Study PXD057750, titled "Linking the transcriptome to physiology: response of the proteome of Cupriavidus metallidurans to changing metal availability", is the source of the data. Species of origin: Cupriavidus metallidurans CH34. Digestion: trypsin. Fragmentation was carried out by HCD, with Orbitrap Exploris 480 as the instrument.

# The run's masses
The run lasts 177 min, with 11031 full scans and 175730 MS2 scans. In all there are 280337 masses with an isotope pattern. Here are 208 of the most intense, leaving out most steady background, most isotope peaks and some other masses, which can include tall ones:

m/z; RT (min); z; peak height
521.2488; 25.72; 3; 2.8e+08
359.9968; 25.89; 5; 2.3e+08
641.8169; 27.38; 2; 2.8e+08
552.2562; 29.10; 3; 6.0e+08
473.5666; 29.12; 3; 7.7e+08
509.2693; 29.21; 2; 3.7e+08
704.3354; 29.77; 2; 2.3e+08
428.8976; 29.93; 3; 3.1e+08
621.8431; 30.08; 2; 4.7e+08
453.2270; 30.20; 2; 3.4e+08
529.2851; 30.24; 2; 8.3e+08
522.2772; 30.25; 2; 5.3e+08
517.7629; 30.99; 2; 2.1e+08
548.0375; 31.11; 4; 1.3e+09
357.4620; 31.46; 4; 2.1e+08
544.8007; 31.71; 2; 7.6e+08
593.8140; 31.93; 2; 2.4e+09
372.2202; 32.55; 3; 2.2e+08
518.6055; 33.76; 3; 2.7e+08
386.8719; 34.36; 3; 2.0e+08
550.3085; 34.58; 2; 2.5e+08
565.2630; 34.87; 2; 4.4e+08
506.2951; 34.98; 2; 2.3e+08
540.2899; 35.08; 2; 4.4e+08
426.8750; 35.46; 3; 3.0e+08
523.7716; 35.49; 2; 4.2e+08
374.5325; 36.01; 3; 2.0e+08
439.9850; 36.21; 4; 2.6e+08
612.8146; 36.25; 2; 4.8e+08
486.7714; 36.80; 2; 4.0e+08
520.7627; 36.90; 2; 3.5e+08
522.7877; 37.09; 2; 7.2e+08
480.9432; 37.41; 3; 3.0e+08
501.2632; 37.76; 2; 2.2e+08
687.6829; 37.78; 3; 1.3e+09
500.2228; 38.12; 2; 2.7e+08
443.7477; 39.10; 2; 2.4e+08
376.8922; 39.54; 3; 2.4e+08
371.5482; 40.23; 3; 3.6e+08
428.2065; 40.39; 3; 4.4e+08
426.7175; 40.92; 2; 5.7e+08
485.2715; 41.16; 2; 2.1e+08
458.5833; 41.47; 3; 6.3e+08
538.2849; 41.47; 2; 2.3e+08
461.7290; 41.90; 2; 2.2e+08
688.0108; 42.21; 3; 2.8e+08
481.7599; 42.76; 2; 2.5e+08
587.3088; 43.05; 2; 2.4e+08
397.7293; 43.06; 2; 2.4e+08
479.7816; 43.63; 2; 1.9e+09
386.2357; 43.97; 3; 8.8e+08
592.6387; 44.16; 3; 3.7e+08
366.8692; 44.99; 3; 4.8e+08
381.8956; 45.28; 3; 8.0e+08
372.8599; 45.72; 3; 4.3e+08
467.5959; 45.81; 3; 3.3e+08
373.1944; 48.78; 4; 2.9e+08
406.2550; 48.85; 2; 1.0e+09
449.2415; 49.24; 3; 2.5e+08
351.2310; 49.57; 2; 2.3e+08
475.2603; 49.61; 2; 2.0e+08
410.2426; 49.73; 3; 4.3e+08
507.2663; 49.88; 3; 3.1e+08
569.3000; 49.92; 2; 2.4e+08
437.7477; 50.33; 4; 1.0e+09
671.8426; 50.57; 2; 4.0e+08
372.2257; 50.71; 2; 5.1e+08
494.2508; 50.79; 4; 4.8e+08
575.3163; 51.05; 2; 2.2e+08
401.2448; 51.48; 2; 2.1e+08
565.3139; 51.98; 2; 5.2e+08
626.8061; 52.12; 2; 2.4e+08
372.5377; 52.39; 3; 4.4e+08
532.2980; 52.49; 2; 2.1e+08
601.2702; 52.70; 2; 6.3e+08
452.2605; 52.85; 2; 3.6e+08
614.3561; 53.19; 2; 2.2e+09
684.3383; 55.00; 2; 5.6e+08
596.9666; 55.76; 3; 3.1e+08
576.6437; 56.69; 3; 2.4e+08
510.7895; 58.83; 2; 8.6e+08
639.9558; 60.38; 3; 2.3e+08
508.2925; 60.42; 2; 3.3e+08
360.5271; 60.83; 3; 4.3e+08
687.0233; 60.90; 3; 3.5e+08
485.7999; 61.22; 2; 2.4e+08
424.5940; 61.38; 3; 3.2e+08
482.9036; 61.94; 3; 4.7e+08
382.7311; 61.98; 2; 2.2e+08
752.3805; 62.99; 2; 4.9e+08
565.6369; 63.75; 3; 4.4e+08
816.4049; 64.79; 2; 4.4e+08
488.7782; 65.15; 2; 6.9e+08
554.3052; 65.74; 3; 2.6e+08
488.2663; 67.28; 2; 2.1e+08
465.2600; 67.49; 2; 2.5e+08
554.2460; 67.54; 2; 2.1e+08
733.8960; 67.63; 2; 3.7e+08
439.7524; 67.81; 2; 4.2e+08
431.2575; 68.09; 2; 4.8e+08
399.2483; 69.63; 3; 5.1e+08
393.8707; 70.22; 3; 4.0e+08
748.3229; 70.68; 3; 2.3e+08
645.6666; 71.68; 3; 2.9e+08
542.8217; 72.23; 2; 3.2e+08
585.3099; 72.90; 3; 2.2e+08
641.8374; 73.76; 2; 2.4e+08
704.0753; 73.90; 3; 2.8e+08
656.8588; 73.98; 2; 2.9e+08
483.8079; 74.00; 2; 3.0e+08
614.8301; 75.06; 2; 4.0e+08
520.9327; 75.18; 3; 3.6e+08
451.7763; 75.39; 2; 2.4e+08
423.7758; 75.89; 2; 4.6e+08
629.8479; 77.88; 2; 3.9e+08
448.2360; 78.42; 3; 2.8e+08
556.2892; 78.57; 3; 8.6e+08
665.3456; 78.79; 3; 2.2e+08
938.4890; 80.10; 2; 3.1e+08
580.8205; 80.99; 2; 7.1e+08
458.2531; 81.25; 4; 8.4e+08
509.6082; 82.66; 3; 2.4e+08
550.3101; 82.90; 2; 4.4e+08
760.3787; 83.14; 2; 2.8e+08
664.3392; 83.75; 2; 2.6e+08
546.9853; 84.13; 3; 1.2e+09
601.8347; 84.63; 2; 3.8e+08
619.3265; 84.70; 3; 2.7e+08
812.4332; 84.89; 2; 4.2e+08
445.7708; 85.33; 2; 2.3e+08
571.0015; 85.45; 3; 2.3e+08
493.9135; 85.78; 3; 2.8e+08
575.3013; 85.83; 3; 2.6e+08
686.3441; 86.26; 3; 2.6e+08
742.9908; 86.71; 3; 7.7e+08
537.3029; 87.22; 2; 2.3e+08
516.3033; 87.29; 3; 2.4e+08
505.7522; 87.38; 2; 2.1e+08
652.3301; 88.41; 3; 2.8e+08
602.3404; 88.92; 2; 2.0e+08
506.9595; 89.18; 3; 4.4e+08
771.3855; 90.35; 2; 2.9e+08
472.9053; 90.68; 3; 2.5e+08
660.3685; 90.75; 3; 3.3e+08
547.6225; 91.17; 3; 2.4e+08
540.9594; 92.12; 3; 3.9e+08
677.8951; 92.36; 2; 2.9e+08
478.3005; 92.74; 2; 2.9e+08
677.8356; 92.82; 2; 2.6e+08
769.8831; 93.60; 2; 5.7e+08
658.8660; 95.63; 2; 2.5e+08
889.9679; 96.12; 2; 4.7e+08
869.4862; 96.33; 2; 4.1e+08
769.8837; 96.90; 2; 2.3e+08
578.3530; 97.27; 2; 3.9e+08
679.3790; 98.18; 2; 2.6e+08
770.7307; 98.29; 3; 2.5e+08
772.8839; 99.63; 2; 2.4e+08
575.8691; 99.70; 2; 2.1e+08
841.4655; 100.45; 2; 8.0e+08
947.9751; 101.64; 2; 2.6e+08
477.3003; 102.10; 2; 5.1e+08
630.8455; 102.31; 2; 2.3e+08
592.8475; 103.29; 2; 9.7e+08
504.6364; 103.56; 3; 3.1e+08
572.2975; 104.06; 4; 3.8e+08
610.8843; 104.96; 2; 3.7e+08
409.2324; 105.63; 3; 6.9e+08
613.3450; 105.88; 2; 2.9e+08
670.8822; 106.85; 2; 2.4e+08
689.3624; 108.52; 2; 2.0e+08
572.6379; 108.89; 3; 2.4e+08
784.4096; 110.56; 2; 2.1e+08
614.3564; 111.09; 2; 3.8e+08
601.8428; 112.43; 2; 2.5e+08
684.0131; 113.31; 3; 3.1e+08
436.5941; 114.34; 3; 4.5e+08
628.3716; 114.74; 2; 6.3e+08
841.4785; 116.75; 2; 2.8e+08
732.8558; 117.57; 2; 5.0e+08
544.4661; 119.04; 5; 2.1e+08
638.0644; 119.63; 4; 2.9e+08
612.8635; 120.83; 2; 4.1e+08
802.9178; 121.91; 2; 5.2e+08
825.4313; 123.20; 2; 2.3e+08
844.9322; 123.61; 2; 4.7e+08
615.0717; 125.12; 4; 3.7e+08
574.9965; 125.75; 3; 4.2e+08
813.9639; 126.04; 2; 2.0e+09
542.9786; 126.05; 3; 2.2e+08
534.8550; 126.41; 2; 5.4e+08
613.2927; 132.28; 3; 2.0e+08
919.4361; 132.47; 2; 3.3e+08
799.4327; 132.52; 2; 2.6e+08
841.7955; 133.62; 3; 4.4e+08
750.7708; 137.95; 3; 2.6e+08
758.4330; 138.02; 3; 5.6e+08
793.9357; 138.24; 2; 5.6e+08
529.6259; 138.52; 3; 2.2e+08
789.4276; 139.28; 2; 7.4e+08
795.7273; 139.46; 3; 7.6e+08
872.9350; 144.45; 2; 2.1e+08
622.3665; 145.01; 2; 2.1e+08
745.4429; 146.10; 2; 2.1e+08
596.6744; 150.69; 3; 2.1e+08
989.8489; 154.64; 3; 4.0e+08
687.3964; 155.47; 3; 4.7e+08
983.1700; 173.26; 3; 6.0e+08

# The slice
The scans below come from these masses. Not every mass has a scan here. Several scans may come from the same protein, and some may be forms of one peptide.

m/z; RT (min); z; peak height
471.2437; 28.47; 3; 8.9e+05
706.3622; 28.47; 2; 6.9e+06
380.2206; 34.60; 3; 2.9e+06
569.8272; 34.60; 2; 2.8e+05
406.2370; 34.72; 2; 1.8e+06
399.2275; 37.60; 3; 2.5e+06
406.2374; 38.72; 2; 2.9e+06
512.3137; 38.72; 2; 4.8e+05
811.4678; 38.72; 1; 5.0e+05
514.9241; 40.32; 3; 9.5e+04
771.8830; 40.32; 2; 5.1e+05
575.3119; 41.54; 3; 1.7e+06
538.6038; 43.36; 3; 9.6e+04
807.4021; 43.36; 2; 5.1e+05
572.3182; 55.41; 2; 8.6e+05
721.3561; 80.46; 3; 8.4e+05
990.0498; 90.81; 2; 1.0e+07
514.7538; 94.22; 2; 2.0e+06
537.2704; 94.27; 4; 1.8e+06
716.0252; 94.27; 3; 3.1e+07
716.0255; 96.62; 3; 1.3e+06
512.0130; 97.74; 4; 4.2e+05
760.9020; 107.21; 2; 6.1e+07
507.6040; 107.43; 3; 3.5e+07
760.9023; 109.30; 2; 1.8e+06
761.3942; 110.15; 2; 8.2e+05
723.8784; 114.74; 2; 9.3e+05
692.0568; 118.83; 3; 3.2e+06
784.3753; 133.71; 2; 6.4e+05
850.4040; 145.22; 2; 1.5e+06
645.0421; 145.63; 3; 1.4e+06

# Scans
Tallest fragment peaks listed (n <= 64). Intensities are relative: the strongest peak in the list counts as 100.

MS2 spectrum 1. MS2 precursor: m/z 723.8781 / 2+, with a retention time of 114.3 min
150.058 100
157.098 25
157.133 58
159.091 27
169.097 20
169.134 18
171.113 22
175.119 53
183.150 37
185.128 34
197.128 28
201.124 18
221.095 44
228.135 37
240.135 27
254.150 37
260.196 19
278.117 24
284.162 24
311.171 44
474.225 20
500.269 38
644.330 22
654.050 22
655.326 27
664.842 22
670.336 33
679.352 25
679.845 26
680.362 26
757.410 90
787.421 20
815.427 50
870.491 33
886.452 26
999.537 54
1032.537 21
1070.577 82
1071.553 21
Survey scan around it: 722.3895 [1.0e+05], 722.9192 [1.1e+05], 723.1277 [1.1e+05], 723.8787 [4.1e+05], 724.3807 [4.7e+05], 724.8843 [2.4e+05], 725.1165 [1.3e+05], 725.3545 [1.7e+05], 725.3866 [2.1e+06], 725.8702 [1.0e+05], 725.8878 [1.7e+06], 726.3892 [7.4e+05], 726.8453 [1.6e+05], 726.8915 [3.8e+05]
Call: AITKDDILEAVGAM, probability 99%
Annotated peaks: 150.058 [y1] | 221.095 [y2] | 278.117 [y3] | 185.128 [b2] | 644.330 [b6] | 757.410 [b7] | 870.491 [b8] | 999.537 [b9] | 500.269 [b9++] | 1070.577 [b10] | 679.352 [y13-H2O++] | 679.845 [y13-NH3++] | 157.133 [a2] | 157.098 [internal-VG] | 171.113 [internal-AV] | 228.135 [internal-AVG]

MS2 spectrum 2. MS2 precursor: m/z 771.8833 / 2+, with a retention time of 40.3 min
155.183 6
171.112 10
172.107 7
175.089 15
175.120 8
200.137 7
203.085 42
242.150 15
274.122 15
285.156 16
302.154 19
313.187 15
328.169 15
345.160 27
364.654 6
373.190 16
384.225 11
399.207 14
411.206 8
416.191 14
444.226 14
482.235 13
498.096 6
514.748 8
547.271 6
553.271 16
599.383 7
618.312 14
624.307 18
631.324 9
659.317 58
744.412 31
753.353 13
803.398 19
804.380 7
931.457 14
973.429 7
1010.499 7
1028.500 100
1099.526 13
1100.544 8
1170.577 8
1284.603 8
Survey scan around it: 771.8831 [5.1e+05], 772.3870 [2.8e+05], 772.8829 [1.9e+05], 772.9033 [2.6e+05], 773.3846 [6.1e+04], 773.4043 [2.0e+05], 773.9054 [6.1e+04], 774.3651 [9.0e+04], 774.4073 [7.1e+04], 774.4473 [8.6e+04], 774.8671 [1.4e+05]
Call: MAVAAAPGAGGAAAAEEK, probability 99%
Annotated peaks: 547.271 [y5] | 618.312 [y6] | 803.398 [y9] | 931.457 [y11] | 1028.500 [y12] | 514.748 [y12++] | 1099.526 [y13] | 1170.577 [y14] | 203.085 [b2] | 302.154 [b3] | 373.190 [b4] | 444.226 [b5] | 1010.499 [y12-H2O] | 175.089 [a2] | 171.112 [internal-AV] | 242.150 [internal-AVA] | 285.156 [internal-AAAA] | 313.187 [internal-AVAA]

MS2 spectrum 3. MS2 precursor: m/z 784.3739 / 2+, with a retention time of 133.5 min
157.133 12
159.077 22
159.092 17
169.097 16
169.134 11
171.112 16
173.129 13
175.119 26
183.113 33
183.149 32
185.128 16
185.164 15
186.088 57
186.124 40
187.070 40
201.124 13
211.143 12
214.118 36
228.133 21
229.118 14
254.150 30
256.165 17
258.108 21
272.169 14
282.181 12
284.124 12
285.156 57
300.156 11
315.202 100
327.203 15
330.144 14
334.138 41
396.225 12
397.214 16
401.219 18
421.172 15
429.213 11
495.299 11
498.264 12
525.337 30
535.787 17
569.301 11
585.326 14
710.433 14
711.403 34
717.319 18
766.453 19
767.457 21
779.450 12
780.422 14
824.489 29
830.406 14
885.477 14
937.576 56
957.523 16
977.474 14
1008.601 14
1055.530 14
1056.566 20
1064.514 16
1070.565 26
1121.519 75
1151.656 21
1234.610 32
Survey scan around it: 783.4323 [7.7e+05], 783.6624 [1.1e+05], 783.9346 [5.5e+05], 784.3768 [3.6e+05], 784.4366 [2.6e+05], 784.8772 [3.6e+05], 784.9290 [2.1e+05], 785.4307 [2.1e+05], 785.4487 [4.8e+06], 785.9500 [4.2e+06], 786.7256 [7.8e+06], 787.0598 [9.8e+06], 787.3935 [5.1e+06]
Call: DAFLGSFLYEYSR, probability 99%
Annotated peaks: 175.119 [y1] | 717.319 [y5] | 830.406 [y6] | 977.474 [y7] | 1064.514 [y8] | 1121.519 [y9] | 1234.610 [y10] | 187.070 [b2] | 334.138 [b3] | 429.213 [b4-H2O] | 159.077 [a2]

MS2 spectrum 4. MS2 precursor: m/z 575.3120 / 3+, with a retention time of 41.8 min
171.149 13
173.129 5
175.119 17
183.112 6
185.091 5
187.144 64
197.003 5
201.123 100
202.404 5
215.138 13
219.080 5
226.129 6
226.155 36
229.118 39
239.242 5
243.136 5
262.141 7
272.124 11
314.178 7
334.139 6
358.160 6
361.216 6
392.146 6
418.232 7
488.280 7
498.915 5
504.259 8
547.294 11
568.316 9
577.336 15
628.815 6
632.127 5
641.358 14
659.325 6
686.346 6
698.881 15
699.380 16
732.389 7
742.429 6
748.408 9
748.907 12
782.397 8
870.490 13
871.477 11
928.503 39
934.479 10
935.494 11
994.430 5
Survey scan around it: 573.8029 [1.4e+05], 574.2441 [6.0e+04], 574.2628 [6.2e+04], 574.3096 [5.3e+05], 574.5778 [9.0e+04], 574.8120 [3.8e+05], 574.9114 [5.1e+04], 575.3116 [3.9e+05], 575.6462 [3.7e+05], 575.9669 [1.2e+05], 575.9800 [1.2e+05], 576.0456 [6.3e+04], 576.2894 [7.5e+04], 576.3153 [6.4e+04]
Call: DLVDGAPKPVK[Carbamidomethyl]EGVDK, probability 70%
Annotated peaks: 262.141 [y2] | 418.232 [y4] | 732.389 [y6] | 928.503 [y8] | 577.336 [y10++] | 641.358 [y12++] | 698.881 [y13++] | 748.408 [y14++] | 229.118 [b2] | 568.316 [y10-H2O++] | 201.123 [a2] | 226.155 [internal-PK] | 272.124 [internal-VDG] | 699.380 [y13++ isotope] | 748.907 [y14++ isotope]

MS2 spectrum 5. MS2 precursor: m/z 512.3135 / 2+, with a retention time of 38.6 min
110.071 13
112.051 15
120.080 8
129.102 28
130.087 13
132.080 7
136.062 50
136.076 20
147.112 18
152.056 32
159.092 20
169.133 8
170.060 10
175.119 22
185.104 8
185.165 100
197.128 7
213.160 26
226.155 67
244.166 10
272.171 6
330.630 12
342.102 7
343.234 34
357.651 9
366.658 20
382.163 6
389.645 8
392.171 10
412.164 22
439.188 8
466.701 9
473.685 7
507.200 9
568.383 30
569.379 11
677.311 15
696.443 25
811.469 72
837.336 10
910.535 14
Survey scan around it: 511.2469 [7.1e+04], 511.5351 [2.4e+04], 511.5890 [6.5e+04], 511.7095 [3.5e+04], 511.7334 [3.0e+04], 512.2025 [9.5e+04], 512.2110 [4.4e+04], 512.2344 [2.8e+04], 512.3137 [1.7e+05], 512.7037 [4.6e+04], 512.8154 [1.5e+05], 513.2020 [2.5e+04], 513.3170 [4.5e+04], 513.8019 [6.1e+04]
Call: LVDGAPKPVK, probability 99%
Annotated peaks: 147.112 [y1] | 343.234 [y3] | 568.383 [y5] | 696.443 [y7] | 811.469 [y8] | 910.535 [y9] | 213.160 [b2] | 129.102 [y1-H2O] | 130.087 [y1-NH3] | 185.165 [a2] | 169.133 [internal-PV-CO] | 197.128 [internal-PV] | 226.155 [internal-PK]

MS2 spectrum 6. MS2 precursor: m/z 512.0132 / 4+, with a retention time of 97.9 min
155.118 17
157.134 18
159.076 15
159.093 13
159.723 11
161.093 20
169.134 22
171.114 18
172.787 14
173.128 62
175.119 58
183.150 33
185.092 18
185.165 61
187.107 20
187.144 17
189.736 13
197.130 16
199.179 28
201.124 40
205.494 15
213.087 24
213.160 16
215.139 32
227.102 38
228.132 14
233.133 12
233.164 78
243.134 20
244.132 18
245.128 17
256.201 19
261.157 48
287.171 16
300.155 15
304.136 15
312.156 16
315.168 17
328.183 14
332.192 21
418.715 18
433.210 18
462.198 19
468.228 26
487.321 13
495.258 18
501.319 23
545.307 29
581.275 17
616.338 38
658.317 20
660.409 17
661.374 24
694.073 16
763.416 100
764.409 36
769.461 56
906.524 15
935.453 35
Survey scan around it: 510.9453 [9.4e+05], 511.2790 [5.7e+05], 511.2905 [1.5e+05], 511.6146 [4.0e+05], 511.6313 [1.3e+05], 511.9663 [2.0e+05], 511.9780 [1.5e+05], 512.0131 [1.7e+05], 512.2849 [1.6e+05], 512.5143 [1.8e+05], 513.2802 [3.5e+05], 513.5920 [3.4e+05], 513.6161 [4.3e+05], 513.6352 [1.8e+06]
Call: RHPYFYAPELLYYANK, probability 90%
Annotated peaks: 261.157 [y2] | 332.192 [y3] | 495.258 [y4] | 658.317 [y5] | 935.453 [b7] | 468.228 [b7++] | 581.275 [b9++] | 244.132 [y2-NH3] | 315.168 [y3-NH3] | 187.107 [b3-H2O++]

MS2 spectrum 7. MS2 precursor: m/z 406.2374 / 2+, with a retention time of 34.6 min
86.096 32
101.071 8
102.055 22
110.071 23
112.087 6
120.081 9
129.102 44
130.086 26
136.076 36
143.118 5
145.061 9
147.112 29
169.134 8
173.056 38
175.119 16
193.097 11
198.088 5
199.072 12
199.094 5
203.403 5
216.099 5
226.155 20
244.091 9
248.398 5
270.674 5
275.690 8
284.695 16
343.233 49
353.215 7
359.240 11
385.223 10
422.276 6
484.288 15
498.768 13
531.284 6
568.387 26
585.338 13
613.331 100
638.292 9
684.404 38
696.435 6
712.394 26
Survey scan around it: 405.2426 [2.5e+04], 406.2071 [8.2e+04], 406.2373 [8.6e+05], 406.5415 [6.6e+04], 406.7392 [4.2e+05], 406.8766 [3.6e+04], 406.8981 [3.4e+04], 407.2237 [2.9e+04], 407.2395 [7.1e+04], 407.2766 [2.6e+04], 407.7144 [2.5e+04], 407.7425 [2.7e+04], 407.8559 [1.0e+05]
Against scan 5, this peptide measures about 212.15 Da lighter. Recurring here: that scan's y1, y3, y5 and y7.
Call: DGAPKPVK, probability 95%
Annotated peaks: 147.112 [y1] | 343.233 [y3] | 568.387 [y5] | 284.695 [y5++] | 696.435 [y7] | 173.056 [b2] | 244.091 [b3] | 129.102 [y1-H2O] | 130.086 [y1-NH3] | 145.061 [a2] | 216.099 [a3] | 422.276 [internal-PKPV]

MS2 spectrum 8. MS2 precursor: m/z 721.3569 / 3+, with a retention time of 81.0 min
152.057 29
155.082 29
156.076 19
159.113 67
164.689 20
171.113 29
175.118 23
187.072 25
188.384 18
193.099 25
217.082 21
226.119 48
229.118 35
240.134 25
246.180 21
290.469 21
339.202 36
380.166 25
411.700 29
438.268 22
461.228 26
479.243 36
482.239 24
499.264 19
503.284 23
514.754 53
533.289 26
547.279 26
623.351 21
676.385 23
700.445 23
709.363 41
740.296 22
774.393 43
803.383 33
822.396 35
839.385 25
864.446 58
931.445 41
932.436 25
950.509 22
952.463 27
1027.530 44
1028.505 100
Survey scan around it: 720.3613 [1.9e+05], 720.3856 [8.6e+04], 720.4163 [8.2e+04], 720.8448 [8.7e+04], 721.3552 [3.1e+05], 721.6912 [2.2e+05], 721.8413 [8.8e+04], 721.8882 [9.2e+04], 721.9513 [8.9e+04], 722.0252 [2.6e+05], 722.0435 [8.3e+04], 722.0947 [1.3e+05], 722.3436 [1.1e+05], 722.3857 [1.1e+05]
Relative to scan 2, the neutral mass is about 619.30 Da heavier. Shared peaks include that scan's y5, y9, y11, y12 and y12++. Shifted by that mass: that scan's b2 to 822.396 (b9 here).
Call: FGVSAAAM[Oxidation]AVAAAPGAGGAAAAEEK, probability 60%
Annotated peaks: 547.279 [y5] | 803.383 [y9] | 931.445 [y11] | 1028.505 [y12] | 514.754 [y12++] | 822.396 [b9] | 226.119 [internal-APG] | 240.134 [internal-AAP]

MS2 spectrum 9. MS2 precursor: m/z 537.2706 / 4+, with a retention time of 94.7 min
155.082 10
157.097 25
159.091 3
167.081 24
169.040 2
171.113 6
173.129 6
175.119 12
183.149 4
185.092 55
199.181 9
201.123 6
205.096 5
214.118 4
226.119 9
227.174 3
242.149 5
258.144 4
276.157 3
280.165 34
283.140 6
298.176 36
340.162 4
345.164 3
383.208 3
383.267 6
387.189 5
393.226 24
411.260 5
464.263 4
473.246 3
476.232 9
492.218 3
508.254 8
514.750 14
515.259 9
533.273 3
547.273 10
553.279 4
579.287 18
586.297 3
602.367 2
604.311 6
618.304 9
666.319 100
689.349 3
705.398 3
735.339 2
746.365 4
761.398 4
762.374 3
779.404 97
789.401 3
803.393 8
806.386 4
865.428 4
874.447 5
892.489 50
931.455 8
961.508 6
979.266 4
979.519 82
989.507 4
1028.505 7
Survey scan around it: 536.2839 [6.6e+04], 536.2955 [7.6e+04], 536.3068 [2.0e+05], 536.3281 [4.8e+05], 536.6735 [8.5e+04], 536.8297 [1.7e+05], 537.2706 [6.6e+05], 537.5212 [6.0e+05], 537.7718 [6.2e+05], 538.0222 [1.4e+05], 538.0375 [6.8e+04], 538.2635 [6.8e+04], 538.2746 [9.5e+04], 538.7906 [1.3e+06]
Against scan 2, this peptide measures about 603.30 Da heavier. Shared peaks include that scan's y5, y6, y9, y11, y12 and y12++. Shifted by that mass: scan 2's b2 to 806.386 (b9 here).
Call: FGVSAAAMAVAAAPGAGGAAAAEEK, probability 90%
Annotated peaks: 276.157 [y2] | 476.232 [y4] | 547.273 [y5] | 618.304 [y6] | 689.349 [y7] | 746.365 [y8] | 803.393 [y9] | 931.455 [y11] | 1028.505 [y12] | 514.750 [y12++] | 205.096 [b2] | 533.273 [b6] | 604.311 [b7] | 735.339 [b8] | 806.386 [b9] | 258.144 [y2-H2O] | 387.189 [y3-H2O] | 515.259 [b6-H2O] | 586.297 [b7-H2O]

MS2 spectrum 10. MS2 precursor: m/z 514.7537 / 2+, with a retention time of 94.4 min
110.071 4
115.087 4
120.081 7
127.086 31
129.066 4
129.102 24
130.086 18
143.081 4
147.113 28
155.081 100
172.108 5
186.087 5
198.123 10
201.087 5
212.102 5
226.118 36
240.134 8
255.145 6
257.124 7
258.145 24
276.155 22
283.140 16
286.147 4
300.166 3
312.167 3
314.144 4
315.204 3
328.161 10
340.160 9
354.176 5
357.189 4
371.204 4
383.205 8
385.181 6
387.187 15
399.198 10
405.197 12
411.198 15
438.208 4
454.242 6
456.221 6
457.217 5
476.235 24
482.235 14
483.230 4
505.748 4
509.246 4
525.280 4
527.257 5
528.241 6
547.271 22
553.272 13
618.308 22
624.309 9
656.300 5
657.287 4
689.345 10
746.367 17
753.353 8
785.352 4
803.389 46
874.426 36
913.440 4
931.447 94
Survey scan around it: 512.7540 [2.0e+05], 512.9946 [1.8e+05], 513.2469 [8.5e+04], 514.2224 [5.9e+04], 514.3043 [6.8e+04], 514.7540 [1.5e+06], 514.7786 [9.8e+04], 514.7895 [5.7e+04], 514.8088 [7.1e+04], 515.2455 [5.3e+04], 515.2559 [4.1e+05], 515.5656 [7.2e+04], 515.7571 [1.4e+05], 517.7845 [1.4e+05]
Relative to scan 2, this peptide measures about 514.26 Da lighter. Shared peaks include that scan's y5, y6, y9 and y11.
Call: PGAGGAAAAEEK, probability 99%
Annotated peaks: 147.113 [y1] | 276.155 [y2] | 405.197 [y3] | 476.235 [y4] | 547.271 [y5] | 618.308 [y6] | 689.345 [y7] | 746.367 [y8] | 803.389 [y9] | 874.426 [y10] | 931.447 [y11] | 155.081 [b2] | 226.118 [b3] | 283.140 [b4] | 340.160 [b5] | 411.198 [b6] | 482.235 [b7] | 553.272 [b8] | 624.309 [b9] | 753.353 [b10] | 129.102 [y1-H2O] | 130.086 [y1-NH3] | 258.145 [y2-H2O] | 387.187 [y3-H2O] | 913.440 [y11-H2O] | 127.086 [a2] | 198.123 [a3] | 255.145 [a4] | 312.167 [a5] | 383.205 [a6] | 454.242 [a7] | 525.280 [a8] | 505.748 [parent-H2O++] | 115.087 [internal-AA-CO] | 129.066 [internal-GA] | 143.081 [internal-AA] | 186.087 [internal-GAG] | 201.087 [internal-AE] | 257.124 [internal-AGGA]

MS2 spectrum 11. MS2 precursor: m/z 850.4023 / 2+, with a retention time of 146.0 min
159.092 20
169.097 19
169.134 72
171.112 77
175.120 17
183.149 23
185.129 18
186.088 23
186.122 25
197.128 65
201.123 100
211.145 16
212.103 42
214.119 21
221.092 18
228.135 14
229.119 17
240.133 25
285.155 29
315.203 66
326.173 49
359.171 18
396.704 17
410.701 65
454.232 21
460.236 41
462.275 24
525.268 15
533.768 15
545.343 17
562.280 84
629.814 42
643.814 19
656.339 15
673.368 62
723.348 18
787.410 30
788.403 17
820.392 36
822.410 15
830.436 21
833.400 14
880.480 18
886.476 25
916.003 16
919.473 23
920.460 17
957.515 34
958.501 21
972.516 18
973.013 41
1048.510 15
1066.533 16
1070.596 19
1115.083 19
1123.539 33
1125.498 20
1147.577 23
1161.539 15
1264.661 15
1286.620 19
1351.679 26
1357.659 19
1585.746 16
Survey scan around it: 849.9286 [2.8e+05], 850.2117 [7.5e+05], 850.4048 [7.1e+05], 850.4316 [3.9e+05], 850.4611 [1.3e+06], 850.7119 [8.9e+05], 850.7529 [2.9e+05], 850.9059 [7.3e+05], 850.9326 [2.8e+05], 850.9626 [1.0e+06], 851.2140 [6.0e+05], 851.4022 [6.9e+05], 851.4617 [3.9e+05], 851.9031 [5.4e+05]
Call: no reliable match

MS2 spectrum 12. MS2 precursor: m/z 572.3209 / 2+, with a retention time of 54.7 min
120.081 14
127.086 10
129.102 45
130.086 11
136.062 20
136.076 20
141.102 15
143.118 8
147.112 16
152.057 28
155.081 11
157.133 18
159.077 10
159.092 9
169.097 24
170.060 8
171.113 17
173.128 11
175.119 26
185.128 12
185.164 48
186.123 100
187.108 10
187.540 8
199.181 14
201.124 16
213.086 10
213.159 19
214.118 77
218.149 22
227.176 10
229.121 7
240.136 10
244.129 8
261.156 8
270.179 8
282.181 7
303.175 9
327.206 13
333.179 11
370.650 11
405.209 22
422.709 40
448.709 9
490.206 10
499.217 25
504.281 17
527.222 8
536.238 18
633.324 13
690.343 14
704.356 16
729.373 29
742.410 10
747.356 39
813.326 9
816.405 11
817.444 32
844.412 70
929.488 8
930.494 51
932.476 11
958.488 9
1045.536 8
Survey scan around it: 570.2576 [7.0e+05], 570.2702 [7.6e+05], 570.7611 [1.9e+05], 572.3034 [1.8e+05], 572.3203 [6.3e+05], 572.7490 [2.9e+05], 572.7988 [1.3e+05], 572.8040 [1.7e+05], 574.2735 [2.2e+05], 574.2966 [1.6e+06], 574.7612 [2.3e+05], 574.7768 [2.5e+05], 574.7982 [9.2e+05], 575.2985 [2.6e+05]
Call: NVILAEVGSNK, probability 99%
Annotated peaks: 147.112 [y1] | 261.156 [y2] | 405.209 [y4] | 504.281 [y5] | 633.324 [y6] | 704.356 [y7] | 817.444 [y8] | 214.118 [b2] | 327.206 [b3] | 129.102 [y1-H2O] | 130.086 [y1-NH3] | 244.129 [y2-NH3] | 186.123 [a2]

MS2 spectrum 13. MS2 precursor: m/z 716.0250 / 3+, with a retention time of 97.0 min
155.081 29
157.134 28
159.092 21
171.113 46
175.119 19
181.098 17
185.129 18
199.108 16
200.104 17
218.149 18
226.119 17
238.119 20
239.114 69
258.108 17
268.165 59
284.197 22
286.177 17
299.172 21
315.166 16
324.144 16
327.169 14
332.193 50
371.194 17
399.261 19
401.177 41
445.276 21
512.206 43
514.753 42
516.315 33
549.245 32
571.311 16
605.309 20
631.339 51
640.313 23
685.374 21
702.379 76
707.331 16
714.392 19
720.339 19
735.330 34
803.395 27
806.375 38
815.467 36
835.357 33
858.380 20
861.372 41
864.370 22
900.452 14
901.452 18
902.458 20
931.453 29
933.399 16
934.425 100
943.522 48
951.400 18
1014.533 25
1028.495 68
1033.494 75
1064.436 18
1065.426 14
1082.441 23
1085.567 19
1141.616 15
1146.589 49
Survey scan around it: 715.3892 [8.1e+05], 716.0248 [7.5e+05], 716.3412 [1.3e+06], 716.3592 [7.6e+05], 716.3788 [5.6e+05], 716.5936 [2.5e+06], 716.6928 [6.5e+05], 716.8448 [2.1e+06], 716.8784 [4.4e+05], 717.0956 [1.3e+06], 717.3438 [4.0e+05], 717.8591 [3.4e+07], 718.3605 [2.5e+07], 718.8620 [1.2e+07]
The same neutral mass as scan 9, in a different charge state, but 2 min later. The peaks in common include scan 9's b9, y9, y11, y12 and y12++.
Call: FGVSAAAMAVAAAPGAGGAAAAEEK, probability 60%
Annotated peaks: 803.395 [y9] | 931.453 [y11] | 1028.495 [y12] | 514.753 [y12++] | 806.375 [b9]
Probably co-isolated: ATILVVDDEMGIR, 2+, precursor 716.38. Ions: 175.119 [y1] | 286.177 [b3] | 399.261 [b4] | 605.309 [y5] | 835.357 [y7] | 934.425 [y8] | 1033.494 [y9]

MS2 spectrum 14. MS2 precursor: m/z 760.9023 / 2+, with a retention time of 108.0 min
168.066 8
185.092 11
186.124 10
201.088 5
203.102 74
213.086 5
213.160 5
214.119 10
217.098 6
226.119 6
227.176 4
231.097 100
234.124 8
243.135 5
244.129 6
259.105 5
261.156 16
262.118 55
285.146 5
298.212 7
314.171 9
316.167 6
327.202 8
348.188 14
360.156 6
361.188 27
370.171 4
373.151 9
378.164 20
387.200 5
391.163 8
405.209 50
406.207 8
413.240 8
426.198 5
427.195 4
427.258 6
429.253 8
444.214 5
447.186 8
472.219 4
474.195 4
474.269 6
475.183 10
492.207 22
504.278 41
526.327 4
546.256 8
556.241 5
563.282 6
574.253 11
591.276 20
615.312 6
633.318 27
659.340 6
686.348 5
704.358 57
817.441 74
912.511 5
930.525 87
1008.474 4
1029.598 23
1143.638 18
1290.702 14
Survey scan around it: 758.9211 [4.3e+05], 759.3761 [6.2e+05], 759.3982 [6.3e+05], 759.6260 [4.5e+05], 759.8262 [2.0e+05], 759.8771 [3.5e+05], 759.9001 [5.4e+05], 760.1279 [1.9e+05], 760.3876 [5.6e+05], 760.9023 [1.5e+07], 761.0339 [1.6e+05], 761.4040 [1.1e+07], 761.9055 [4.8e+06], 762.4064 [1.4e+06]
Compared with scan 12, this peptide measures about 377.16 Da heavier. Recurring here: that scan's y2, y4, y5 and y6. Shifted by that mass: that scan's b2 to 591.276 (b5 here), b3 to 704.358 (b6 here).
Call: TEFNVILAEVGSNK, probability 99%
Annotated peaks: 261.156 [y2] | 348.188 [y3] | 405.209 [y4] | 504.278 [y5] | 633.318 [y6] | 930.525 [y9] | 1029.598 [y10] | 1143.638 [y11] | 1290.702 [y12] | 231.097 [b2] | 378.164 [b3] | 492.207 [b4] | 591.276 [b5] | 704.358 [b6] | 817.441 [b7] | 244.129 [y2-NH3] | 387.200 [y4-H2O] | 615.312 [y6-H2O] | 912.511 [y9-H2O] | 213.086 [b2-H2O] | 360.156 [b3-H2O] | 474.195 [b4-H2O] | 475.183 [b4-NH3] | 574.253 [b5-NH3] | 686.348 [b6-H2O] | 203.102 [a2] | 563.282 [a5] | 186.124 [internal-NV-CO] | 201.088 [internal-AE] | 213.160 [internal-VI] | 214.119 [internal-NV] | 227.176 [internal-IL] | 234.124 [internal-FN-CO] | 259.105 [internal-GSN] | 262.118 [internal-FN] | 298.212 [internal-ILA] | 314.171 [internal-LAE] | 327.202 [internal-NVI] | 361.188 [internal-FNV] | 373.151 [internal-EFN-H2O] | 391.163 [internal-EFN] | 413.240 [internal-LAEV] | 474.269 [internal-FNVI]

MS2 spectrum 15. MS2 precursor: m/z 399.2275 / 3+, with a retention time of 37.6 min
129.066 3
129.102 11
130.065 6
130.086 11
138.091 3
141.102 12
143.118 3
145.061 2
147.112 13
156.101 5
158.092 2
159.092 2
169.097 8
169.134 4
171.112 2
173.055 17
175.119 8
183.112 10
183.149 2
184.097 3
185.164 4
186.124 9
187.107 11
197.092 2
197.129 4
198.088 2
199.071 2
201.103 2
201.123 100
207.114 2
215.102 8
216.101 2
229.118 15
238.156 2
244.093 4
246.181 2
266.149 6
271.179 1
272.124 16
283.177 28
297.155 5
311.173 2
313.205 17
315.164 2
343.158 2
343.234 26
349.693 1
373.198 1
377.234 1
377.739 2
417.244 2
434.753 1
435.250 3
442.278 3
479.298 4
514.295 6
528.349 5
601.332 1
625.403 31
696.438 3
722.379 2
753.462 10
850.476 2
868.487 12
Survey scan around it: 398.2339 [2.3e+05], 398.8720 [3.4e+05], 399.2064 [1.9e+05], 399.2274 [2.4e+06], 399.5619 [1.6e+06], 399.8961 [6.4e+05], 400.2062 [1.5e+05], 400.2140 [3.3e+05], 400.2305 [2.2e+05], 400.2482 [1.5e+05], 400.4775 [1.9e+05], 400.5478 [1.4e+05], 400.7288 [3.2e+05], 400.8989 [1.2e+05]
Compared with scan 5, this peptide measures about 172.05 Da heavier. Recurring here: scan 5's y1 and y3. Moved by the same mass: that scan's y7 to 868.487 (y8 here).
Call: DLVDGAPK[Carbamidomethyl]PVK, probability 90%
Annotated peaks: 147.112 [y1] | 246.181 [y2] | 343.234 [y3] | 528.349 [y4] | 625.403 [y5] | 313.205 [y5++] | 696.438 [y6] | 753.462 [y7] | 377.234 [y7++] | 868.487 [y8] | 229.118 [b2] | 129.102 [y1-H2O] | 130.086 [y1-NH3] | 850.476 [y8-H2O] | 201.123 [a2] | 129.066 [internal-GA] | 141.102 [internal-AP-CO] | 145.061 [internal-DG-CO] | 169.097 [internal-AP] | 169.134 [internal-PV-CO] | 173.055 [internal-DG] | 187.107 [internal-VD-CO] | 197.129 [internal-PV] | 215.102 [internal-VD] | 244.093 [internal-DGA] | 272.124 [internal-VDG] | 283.177 [internal-PK[Carbamidomethyl]] | 479.298 [internal-PK[Carbamidomethyl]PV]

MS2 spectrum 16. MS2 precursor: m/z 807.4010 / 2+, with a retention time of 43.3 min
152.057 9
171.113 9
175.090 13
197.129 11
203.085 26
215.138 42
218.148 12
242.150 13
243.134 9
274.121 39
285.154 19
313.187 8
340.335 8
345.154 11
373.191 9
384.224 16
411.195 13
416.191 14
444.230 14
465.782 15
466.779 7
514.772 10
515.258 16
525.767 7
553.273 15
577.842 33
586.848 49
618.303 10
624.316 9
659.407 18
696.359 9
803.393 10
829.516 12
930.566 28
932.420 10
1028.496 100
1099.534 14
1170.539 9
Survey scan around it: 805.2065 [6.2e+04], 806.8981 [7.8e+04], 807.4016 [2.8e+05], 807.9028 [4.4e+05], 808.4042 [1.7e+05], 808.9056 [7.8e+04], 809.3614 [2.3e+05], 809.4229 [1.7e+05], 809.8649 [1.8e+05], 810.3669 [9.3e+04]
Compared with scan 2, this peptide measures about 71.04 Da heavier. The peaks in common include that scan's y6, y9, y12 and y13. Moved by the same mass: scan 2's b2 to 274.121 (b3 here), b3 to 373.191 (b4 here), b4 to 444.230 (b5 here), b5 to 515.258 (b6 here).
Call: AMAVAAAPGAGGAAAAEEK, probability 90%
Annotated peaks: 618.303 [y6] | 803.393 [y9] | 1028.496 [y12] | 1099.534 [y13] | 203.085 [b2] | 274.121 [b3] | 373.191 [b4] | 444.230 [b5] | 515.258 [b6] | 175.090 [a2] | 242.150 [internal-AVA] | 285.154 [internal-AAAA] | 313.187 [internal-AVAA] | 411.195 [internal-PGAGGA]

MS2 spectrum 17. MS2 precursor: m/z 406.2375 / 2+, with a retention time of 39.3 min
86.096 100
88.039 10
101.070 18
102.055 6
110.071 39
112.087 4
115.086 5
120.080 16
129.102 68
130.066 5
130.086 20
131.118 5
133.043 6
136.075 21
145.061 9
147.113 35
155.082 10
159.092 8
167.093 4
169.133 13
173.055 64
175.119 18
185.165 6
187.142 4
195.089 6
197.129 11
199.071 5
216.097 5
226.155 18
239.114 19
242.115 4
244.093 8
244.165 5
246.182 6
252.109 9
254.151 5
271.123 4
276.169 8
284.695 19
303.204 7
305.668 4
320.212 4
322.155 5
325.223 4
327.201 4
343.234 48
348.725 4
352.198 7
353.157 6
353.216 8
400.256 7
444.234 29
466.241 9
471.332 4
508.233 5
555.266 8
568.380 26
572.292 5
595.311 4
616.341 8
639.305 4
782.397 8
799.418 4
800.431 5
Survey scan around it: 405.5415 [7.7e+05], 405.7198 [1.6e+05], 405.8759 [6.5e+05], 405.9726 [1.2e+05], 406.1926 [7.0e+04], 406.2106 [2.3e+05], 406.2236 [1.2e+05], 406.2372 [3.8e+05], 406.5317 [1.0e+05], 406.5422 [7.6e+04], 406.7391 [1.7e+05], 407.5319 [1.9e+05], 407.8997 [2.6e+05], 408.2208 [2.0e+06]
The same precursor as scan 7, but 5 min later. Shared peaks include that scan's b2, b3, y1, y3, y5 and y5++.
Call: DGAPKPVK, probability 99%
Annotated peaks: 147.113 [y1] | 246.182 [y2] | 343.234 [y3] | 471.332 [y4] | 568.380 [y5] | 284.695 [y5++] | 320.212 [y6++] | 348.725 [y7++] | 173.055 [b2] | 244.093 [b3] | 129.102 [y1-H2O] | 130.086 [y1-NH3] | 325.223 [y3-H2O] | 88.039 [a1] | 145.061 [a2] | 216.097 [a3]

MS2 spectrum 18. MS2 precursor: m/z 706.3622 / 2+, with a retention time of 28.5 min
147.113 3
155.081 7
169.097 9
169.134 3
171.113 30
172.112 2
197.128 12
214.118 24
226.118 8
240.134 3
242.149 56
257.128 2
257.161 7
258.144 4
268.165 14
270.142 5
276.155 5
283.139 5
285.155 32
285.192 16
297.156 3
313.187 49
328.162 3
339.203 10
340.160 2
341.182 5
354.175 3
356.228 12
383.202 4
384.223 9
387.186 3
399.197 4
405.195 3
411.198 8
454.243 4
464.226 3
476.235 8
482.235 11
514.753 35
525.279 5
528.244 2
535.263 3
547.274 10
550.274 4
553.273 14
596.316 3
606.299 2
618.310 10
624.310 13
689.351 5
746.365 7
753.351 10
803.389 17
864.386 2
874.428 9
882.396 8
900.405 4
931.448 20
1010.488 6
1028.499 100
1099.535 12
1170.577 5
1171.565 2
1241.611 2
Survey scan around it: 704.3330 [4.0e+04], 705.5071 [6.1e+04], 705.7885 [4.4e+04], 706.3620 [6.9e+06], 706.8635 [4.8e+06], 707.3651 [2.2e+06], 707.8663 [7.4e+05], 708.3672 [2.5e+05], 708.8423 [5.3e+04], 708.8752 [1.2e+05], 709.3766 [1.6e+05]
Relative to scan 2, this peptide measures about 131.04 Da lighter. Recurring here: scan 2's y5, y6, y9, y11, y12, y12++, y13 and y14. Shifted by that mass: that scan's b3 to 171.113 (b2 here), b4 to 242.149 (b3 here), b5 to 313.187 (b4 here).
Call: AVAAAPGAGGAAAAEEK, probability 99%
Annotated peaks: 147.113 [y1] | 276.155 [y2] | 405.195 [y3] | 476.235 [y4] | 547.274 [y5] | 618.310 [y6] | 689.351 [y7] | 746.365 [y8] | 803.389 [y9] | 874.428 [y10] | 931.448 [y11] | 1028.499 [y12] | 514.753 [y12++] | 1099.535 [y13] | 550.274 [y13++] | 1170.577 [y14] | 1241.611 [y15] | 171.113 [b2] | 242.149 [b3] | 313.187 [b4] | 384.223 [b5] | 258.144 [y2-H2O] | 387.186 [y3-H2O] | 1010.488 [y12-H2O] | 285.192 [a4] | 356.228 [a5] | 155.081 [internal-PG] | 169.097 [internal-AP] | 214.118 [internal-AAA] | 226.118 [internal-APG] | 240.134 [internal-AAP] | 283.139 [internal-PGAG] | 285.155 [internal-AAAA] | 297.156 [internal-AAPG] | 340.160 [internal-PGAGG] | 411.198 [internal-PGAGGA]

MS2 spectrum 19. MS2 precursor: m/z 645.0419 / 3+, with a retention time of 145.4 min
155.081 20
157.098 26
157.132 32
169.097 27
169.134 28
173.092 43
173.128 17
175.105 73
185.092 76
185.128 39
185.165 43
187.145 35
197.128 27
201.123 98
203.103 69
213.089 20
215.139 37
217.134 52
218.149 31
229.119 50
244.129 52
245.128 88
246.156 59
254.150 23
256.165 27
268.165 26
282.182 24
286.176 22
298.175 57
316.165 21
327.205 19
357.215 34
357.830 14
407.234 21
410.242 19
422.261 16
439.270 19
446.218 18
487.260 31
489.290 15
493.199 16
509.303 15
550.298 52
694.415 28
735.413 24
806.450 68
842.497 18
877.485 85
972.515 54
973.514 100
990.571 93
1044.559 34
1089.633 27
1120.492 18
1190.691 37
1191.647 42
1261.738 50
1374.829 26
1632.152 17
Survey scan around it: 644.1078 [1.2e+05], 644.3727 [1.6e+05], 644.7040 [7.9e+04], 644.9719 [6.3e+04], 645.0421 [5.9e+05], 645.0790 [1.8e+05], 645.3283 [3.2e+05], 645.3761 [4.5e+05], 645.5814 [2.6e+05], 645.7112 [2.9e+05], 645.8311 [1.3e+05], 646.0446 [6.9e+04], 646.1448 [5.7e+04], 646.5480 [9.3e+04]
Call: none found

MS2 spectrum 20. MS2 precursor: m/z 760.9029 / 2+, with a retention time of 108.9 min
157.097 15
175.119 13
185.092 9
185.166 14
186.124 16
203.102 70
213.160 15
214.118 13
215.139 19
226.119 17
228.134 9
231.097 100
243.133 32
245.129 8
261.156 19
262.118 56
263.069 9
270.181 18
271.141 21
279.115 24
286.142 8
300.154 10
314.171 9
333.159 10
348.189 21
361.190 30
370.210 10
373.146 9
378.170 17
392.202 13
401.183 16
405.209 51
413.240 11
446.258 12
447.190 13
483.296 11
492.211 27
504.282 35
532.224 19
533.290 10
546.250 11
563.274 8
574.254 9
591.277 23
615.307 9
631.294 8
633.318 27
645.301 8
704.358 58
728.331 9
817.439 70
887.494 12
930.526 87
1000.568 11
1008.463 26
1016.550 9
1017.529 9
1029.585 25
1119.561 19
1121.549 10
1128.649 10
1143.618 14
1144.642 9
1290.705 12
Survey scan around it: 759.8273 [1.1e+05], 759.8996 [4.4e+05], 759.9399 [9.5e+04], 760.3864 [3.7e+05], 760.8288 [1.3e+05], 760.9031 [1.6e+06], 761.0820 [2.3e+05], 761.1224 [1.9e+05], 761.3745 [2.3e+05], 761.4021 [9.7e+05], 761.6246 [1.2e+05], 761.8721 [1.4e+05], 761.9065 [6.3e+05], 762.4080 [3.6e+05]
Same precursor as scan 14. Shared peaks include scan 14's y3, y4, y5, y6, y9, y10, y11 and y12.
Call: TEFNVILAEVGSNK, probability 99%
Annotated peaks: 261.156 [y2] | 348.189 [y3] | 405.209 [y4] | 504.282 [y5] | 633.318 [y6] | 930.526 [y9] | 1029.585 [y10] | 1143.618 [y11] | 1290.705 [y12] | 231.097 [b2] | 378.170 [b3] | 492.211 [b4] | 591.277 [b5] | 704.358 [b6] | 817.439 [b7] | 1017.529 [b9] | 615.307 [y6-H2O] | 574.254 [b5-NH3] | 203.102 [a2] | 157.097 [internal-VG] | 185.166 [internal-VI-CO] | 186.124 [internal-NV-CO] | 213.160 [internal-VI] | 214.118 [internal-NV] | 262.118 [internal-FN] | 300.154 [internal-AEV] | 314.171 [internal-LAE] | 413.240 [internal-LAEV]

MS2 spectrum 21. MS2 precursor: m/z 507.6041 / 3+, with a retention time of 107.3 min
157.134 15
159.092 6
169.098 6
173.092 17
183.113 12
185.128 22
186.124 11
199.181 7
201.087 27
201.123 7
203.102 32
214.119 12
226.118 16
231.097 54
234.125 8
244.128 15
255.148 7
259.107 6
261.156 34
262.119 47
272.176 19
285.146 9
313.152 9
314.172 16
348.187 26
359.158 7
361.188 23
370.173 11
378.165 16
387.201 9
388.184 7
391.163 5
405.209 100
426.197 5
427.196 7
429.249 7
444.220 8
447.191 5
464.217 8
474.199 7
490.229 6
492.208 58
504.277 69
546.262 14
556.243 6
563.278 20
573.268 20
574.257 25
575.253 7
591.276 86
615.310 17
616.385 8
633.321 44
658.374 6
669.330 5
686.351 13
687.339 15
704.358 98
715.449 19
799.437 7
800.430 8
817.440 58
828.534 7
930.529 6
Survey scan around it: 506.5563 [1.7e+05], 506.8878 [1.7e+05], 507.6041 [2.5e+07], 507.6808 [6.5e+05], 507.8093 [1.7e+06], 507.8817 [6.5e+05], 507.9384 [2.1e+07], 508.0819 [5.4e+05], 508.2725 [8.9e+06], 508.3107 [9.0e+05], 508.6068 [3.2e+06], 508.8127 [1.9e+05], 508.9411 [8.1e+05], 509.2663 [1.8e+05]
Same neutral mass as scan 14, in a different charge state. Shared peaks include scan 14's b6, b7, y2, y3, y4, y5, y6 and y9.
Call: TEFNVILAEVGSNK, probability 99%
Annotated peaks: 261.156 [y2] | 348.187 [y3] | 405.209 [y4] | 504.277 [y5] | 633.321 [y6] | 930.529 [y9] | 231.097 [b2] | 378.165 [b3] | 492.208 [b4] | 591.276 [b5] | 704.358 [b6] | 817.440 [b7] | 244.128 [y2-NH3] | 387.201 [y4-H2O] | 388.184 [y4-NH3] | 615.310 [y6-H2O] | 474.199 [b4-H2O] | 573.268 [b5-H2O] | 686.351 [b6-H2O] | 687.339 [b6-NH3] | 799.437 [b7-H2O] | 203.102 [a2] | 464.217 [a4] | 563.278 [a5] | 157.134 [internal-LA-CO] | 173.092 [internal-AE-CO] | 185.128 [internal-LA] | 186.124 [internal-NV-CO] | 201.087 [internal-AE] | 214.119 [internal-NV] | 234.125 [internal-FN-CO] | 262.119 [internal-FN] | 314.172 [internal-LAE] | 361.188 [internal-FNV] | 391.163 [internal-EFN] | 490.229 [internal-EFNV]

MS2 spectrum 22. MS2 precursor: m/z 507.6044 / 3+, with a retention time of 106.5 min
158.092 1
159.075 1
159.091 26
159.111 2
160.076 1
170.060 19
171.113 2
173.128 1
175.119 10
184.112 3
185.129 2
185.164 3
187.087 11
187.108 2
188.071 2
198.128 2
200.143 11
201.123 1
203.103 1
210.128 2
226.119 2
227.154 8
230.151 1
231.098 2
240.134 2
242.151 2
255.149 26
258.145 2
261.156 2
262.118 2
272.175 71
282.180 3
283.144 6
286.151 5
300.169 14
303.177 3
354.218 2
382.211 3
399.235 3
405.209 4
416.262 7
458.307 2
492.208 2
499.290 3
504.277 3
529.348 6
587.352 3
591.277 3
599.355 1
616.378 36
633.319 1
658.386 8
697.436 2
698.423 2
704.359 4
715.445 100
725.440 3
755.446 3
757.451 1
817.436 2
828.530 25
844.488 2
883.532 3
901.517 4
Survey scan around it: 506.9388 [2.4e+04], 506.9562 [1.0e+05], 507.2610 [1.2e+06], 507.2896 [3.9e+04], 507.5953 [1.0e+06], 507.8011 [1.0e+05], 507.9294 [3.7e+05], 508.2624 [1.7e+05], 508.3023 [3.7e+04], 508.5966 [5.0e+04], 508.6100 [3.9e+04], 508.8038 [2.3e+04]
The same neutral mass as scan 20, at another charge, but 2 min earlier. Recurring here: scan 20's b2, b4, b5, b6, y2, y4, y5 and y6.
Call: TEFNVILAEVGSNK, probability 90%
Annotated peaks: 261.156 [y2] | 405.209 [y4] | 504.277 [y5] | 633.319 [y6] | 231.098 [b2] | 492.208 [b4] | 591.277 [b5] | 704.359 [b6] | 203.103 [a2]
Probably co-isolated: WIVSLLQR, 2+, precursor 507.81. Ions: 175.119 [y1] | 300.169 [b2] | 303.177 [y2] | 416.262 [y3] | 529.348 [y4] | 599.355 [b5] | 616.378 [y5] | 715.445 [y6] | 828.530 [y7]

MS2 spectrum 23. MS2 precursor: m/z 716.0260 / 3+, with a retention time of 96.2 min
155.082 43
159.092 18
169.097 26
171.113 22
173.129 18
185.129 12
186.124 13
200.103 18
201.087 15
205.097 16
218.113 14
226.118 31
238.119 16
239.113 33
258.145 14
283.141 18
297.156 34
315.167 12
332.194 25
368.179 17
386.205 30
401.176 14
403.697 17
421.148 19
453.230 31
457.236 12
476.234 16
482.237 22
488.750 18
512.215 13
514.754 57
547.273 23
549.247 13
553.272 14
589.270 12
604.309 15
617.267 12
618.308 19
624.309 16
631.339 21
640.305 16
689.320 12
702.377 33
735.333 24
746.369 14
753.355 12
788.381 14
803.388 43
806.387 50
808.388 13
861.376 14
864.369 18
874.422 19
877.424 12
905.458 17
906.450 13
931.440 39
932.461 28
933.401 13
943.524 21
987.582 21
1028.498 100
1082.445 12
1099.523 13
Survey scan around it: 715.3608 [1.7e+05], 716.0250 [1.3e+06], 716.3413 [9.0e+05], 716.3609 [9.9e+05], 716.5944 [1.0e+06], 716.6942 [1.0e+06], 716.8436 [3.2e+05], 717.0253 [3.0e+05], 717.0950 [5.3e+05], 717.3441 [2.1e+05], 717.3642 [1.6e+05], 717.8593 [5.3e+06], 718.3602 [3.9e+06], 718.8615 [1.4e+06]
The same neutral mass as scan 9, at another charge, but 2 min later. Recurring here: that scan's y4, y5, y6, y8, y9, y11, y12 and y12++.
Call: FGVSAAAMAVAAAPGAGGAAAAEEK, probability 99%
Annotated peaks: 476.234 [y4] | 547.273 [y5] | 618.308 [y6] | 746.369 [y8] | 803.388 [y9] | 874.422 [y10] | 931.440 [y11] | 1028.498 [y12] | 514.754 [y12++] | 1099.523 [y13] | 205.097 [b2] | 604.309 [b7] | 806.387 [b9] | 905.458 [b10] | 258.145 [y2-H2O] | 788.381 [b9-H2O] | 200.103 [internal-GAA] | 226.118 [internal-APG] | 283.141 [internal-PGAG] | 297.156 [internal-AAPG] | 315.167 [internal-GVSA]

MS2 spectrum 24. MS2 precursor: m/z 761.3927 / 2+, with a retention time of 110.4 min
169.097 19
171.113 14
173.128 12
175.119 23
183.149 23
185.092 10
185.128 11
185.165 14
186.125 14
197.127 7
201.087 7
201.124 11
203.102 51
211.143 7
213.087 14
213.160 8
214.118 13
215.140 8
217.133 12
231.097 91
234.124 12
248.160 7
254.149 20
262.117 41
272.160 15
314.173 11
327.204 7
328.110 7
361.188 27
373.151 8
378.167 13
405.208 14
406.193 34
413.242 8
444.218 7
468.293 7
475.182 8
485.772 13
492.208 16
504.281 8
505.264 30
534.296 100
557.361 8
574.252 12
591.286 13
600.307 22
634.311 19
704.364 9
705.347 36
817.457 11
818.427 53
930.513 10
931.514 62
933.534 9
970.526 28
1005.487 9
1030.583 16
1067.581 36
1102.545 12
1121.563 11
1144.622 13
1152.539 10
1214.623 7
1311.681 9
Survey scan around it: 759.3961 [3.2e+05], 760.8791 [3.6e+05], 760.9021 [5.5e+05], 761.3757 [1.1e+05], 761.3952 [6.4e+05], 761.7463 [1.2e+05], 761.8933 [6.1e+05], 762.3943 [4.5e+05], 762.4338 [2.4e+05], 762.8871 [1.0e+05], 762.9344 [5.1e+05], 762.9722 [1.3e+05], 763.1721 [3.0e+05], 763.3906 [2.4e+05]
Compared with scan 22, this peptide measures about 0.98 Da heavier. Recurring here: that scan's b2, b4, b5 and b6. Moved by the same mass: scan 22's y4 to 406.193, y5 to 505.264, y6 to 634.311.
Call: TEFNVILAEVGSN[Deamidated]K, probability 95%
Annotated peaks: 406.193 [y4] | 505.264 [y5] | 634.311 [y6] | 705.347 [y7] | 818.427 [y8] | 931.514 [y9] | 1030.583 [y10] | 1144.622 [y11] | 231.097 [b2] | 378.167 [b3] | 492.208 [b4] | 591.286 [b5] | 704.364 [b6] | 817.457 [b7] | 213.087 [b2-H2O] | 475.182 [b4-NH3] | 574.252 [b5-NH3] | 203.102 [a2] | 185.128 [internal-LA] | 185.165 [internal-VI-CO] | 186.125 [internal-NV-CO] | 201.087 [internal-AE] | 213.160 [internal-VI] | 214.118 [internal-NV] | 314.173 [internal-LAE] | 327.204 [internal-NVI] | 361.188 [internal-FNV] | 413.242 [internal-LAEV]

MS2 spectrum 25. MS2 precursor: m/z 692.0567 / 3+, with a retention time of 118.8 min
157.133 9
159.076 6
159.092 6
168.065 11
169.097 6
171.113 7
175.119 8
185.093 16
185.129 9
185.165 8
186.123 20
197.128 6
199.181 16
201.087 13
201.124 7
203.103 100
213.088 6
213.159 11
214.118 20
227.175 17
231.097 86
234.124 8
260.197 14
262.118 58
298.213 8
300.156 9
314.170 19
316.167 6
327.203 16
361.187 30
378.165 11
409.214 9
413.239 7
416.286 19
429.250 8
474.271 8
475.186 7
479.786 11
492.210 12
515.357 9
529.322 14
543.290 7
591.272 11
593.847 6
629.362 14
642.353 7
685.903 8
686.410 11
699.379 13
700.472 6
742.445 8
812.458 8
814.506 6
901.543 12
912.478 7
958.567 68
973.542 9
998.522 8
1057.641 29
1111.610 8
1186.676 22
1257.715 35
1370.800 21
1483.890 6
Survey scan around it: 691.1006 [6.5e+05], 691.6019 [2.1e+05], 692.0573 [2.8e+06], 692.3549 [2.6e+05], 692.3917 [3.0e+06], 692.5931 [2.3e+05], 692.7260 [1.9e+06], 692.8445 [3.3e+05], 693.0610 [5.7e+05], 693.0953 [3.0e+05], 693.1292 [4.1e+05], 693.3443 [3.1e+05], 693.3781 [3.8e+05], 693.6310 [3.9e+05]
Compared with scan 22, the neutral mass is about 553.36 Da heavier. Shared peaks include scan 22's b2, b4 and b5. Shifted by that mass: that scan's y2 to 814.506 (y7 here), y4 to 958.567 (y9 here), y5 to 1057.641 (y10 here), y6 to 1186.676 (y11 here).
Call: TEFNVILAEVGSNK[Carbamidomethyl]VGVIK, probability 90%
Annotated peaks: 260.197 [y2] | 416.286 [y4] | 515.357 [y5] | 700.472 [y6] | 814.506 [y7] | 901.543 [y8] | 958.567 [y9] | 479.786 [y9++] | 1057.641 [y10] | 529.322 [y10++] | 1186.676 [y11] | 593.847 [y11++] | 1257.715 [y12] | 629.362 [y12++] | 1370.800 [y13] | 685.903 [y13++] | 1483.890 [y14] | 742.445 [y14++] | 231.097 [b2] | 378.165 [b3] | 492.210 [b4] | 591.272 [b5] | 213.088 [b2-H2O] | 475.186 [b4-NH3] | 203.103 [a2] | 157.133 [internal-LA-CO] | 185.129 [internal-LA] | 185.165 [internal-VI-CO] | 186.123 [internal-NV-CO] | 199.181 [internal-IL-CO] | 201.087 [internal-AE] | 213.159 [internal-VI] | 214.118 [internal-NV] | 227.175 [internal-IL] | 234.124 [internal-FN-CO] | 262.118 [internal-FN] | 298.213 [internal-ILA] | 300.156 [internal-AEV] | 314.170 [internal-LAE] | 327.203 [internal-NVI] | 361.187 [internal-FNV] | 413.239 [internal-LAEV] | 474.271 [internal-FNVI] | 686.410 [y13++ isotope]

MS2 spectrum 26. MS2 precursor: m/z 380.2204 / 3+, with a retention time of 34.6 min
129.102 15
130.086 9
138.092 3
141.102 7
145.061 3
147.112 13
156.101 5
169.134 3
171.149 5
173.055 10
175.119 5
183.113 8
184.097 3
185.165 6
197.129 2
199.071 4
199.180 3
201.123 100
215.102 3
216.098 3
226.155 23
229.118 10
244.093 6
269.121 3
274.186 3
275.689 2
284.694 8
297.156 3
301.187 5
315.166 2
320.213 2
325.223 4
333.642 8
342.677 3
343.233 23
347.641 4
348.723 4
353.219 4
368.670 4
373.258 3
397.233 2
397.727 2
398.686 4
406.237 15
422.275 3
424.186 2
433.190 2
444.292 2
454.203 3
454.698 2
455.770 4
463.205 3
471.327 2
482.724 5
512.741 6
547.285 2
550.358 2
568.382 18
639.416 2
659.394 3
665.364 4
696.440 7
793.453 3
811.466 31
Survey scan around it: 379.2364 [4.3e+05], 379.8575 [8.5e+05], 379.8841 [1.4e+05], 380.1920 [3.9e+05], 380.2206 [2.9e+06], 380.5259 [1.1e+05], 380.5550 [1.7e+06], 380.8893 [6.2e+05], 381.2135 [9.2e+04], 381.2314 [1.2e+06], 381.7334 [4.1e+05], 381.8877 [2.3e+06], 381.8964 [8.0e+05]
Relative to scan 15, the neutral mass is about 57.02 Da lighter. Shared peaks include scan 15's b2, y1 and y3. Shifted by that mass, divided by the ion's charge: that scan's y4 to 471.327, y5 to 568.382, y5++ to 284.694, y6 to 639.416, y7 to 696.440.
Call: DLVDGAPKPVK, probability 99%
Annotated peaks: 147.112 [y1] | 343.233 [y3] | 471.327 [y4] | 568.382 [y5] | 284.694 [y5++] | 639.416 [y6] | 320.213 [y6++] | 696.440 [y7] | 348.723 [y7++] | 811.466 [y8] | 406.237 [y8++] | 455.770 [y9++] | 229.118 [b2] | 129.102 [y1-H2O] | 130.086 [y1-NH3] | 325.223 [y3-H2O] | 793.453 [y8-H2O] | 397.233 [y8-H2O++] | 397.727 [y8-NH3++] | 201.123 [a2] | 145.061 [internal-DG-CO] | 169.134 [internal-PV-CO] | 173.055 [internal-DG] | 197.129 [internal-PV] | 215.102 [internal-VD] | 226.155 [internal-PK] | 244.093 [internal-DGA] | 422.275 [internal-PKPV]

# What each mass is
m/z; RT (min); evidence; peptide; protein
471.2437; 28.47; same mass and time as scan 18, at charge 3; AVAAAPGAGGAAAAEEK; rplL
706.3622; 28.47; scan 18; AVAAAPGAGGAAAAEEK; rplL
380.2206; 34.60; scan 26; DLVDGAPKPVK; rplL
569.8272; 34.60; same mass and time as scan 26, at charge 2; DLVDGAPKPVK; rplL
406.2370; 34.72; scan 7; DGAPKPVK; rplL
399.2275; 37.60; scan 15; DLVDGAPK[Carbamidomethyl]PVK; rplL
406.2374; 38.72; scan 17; DGAPKPVK; rplL
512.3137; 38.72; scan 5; LVDGAPKPVK; rplL
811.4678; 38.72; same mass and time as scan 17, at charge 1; DGAPKPVK; rplL
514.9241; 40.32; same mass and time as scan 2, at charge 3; MAVAAAPGAGGAAAAEEK; rplL
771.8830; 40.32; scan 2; MAVAAAPGAGGAAAAEEK; rplL
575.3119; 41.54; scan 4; DLVDGAPKPVK[Carbamidomethyl]EGVDK (uncertain); rplL, if the peptide is right
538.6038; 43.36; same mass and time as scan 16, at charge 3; AMAVAAAPGAGGAAAAEEK; rplL
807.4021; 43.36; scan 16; AMAVAAAPGAGGAAAAEEK; rplL
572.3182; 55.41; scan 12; NVILAEVGSNK; rplL
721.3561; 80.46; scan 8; FGVSAAAM[Oxidation]AVAAAPGAGGAAAAEEK (uncertain); rplL, if the peptide is right
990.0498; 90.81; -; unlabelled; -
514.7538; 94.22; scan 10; PGAGGAAAAEEK; rplL
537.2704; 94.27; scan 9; FGVSAAAMAVAAAPGAGGAAAAEEK; rplL
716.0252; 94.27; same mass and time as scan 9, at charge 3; FGVSAAAMAVAAAPGAGGAAAAEEK; rplL
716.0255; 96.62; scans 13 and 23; FGVSAAAMAVAAAPGAGGAAAAEEK; rplL
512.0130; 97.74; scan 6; RHPYFYAPELLYYANK; ALB of Bos taurus, a contaminant
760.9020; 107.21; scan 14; TEFNVILAEVGSNK; rplL
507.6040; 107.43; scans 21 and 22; TEFNVILAEVGSNK; rplL
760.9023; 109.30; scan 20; TEFNVILAEVGSNK; rplL
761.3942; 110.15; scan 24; TEFNVILAEVGSN[Deamidated]K; rplL
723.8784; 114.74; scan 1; AITKDDILEAVGAM; rplL
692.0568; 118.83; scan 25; TEFNVILAEVGSNK[Carbamidomethyl]VGVIK; rplL
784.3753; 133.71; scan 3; DAFLGSFLYEYSR; ALB of Bos taurus, a contaminant
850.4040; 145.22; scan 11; unlabelled; -
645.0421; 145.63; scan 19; unlabelled; -

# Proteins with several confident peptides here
- Scans 1, 2, 5, 7, 9, 10, 12, 14, 15, 16, 17, 18, 20, 21, 22, 23, 24, 25 and 26: 12 peptides of Large ribosomal subunit protein bL12 (rplL, Q1LI19). These scans cover residues 2-15, 31-74 and 89-99 of its 124 residues. Scans 4, 8 and 13 may belong here too.
- Scans 3 and 6: 2 peptides of Albumin (ALB, P02769, Bos taurus), a common contaminant. These scans cover residues 168-183 and 347-359 of its 607 residues.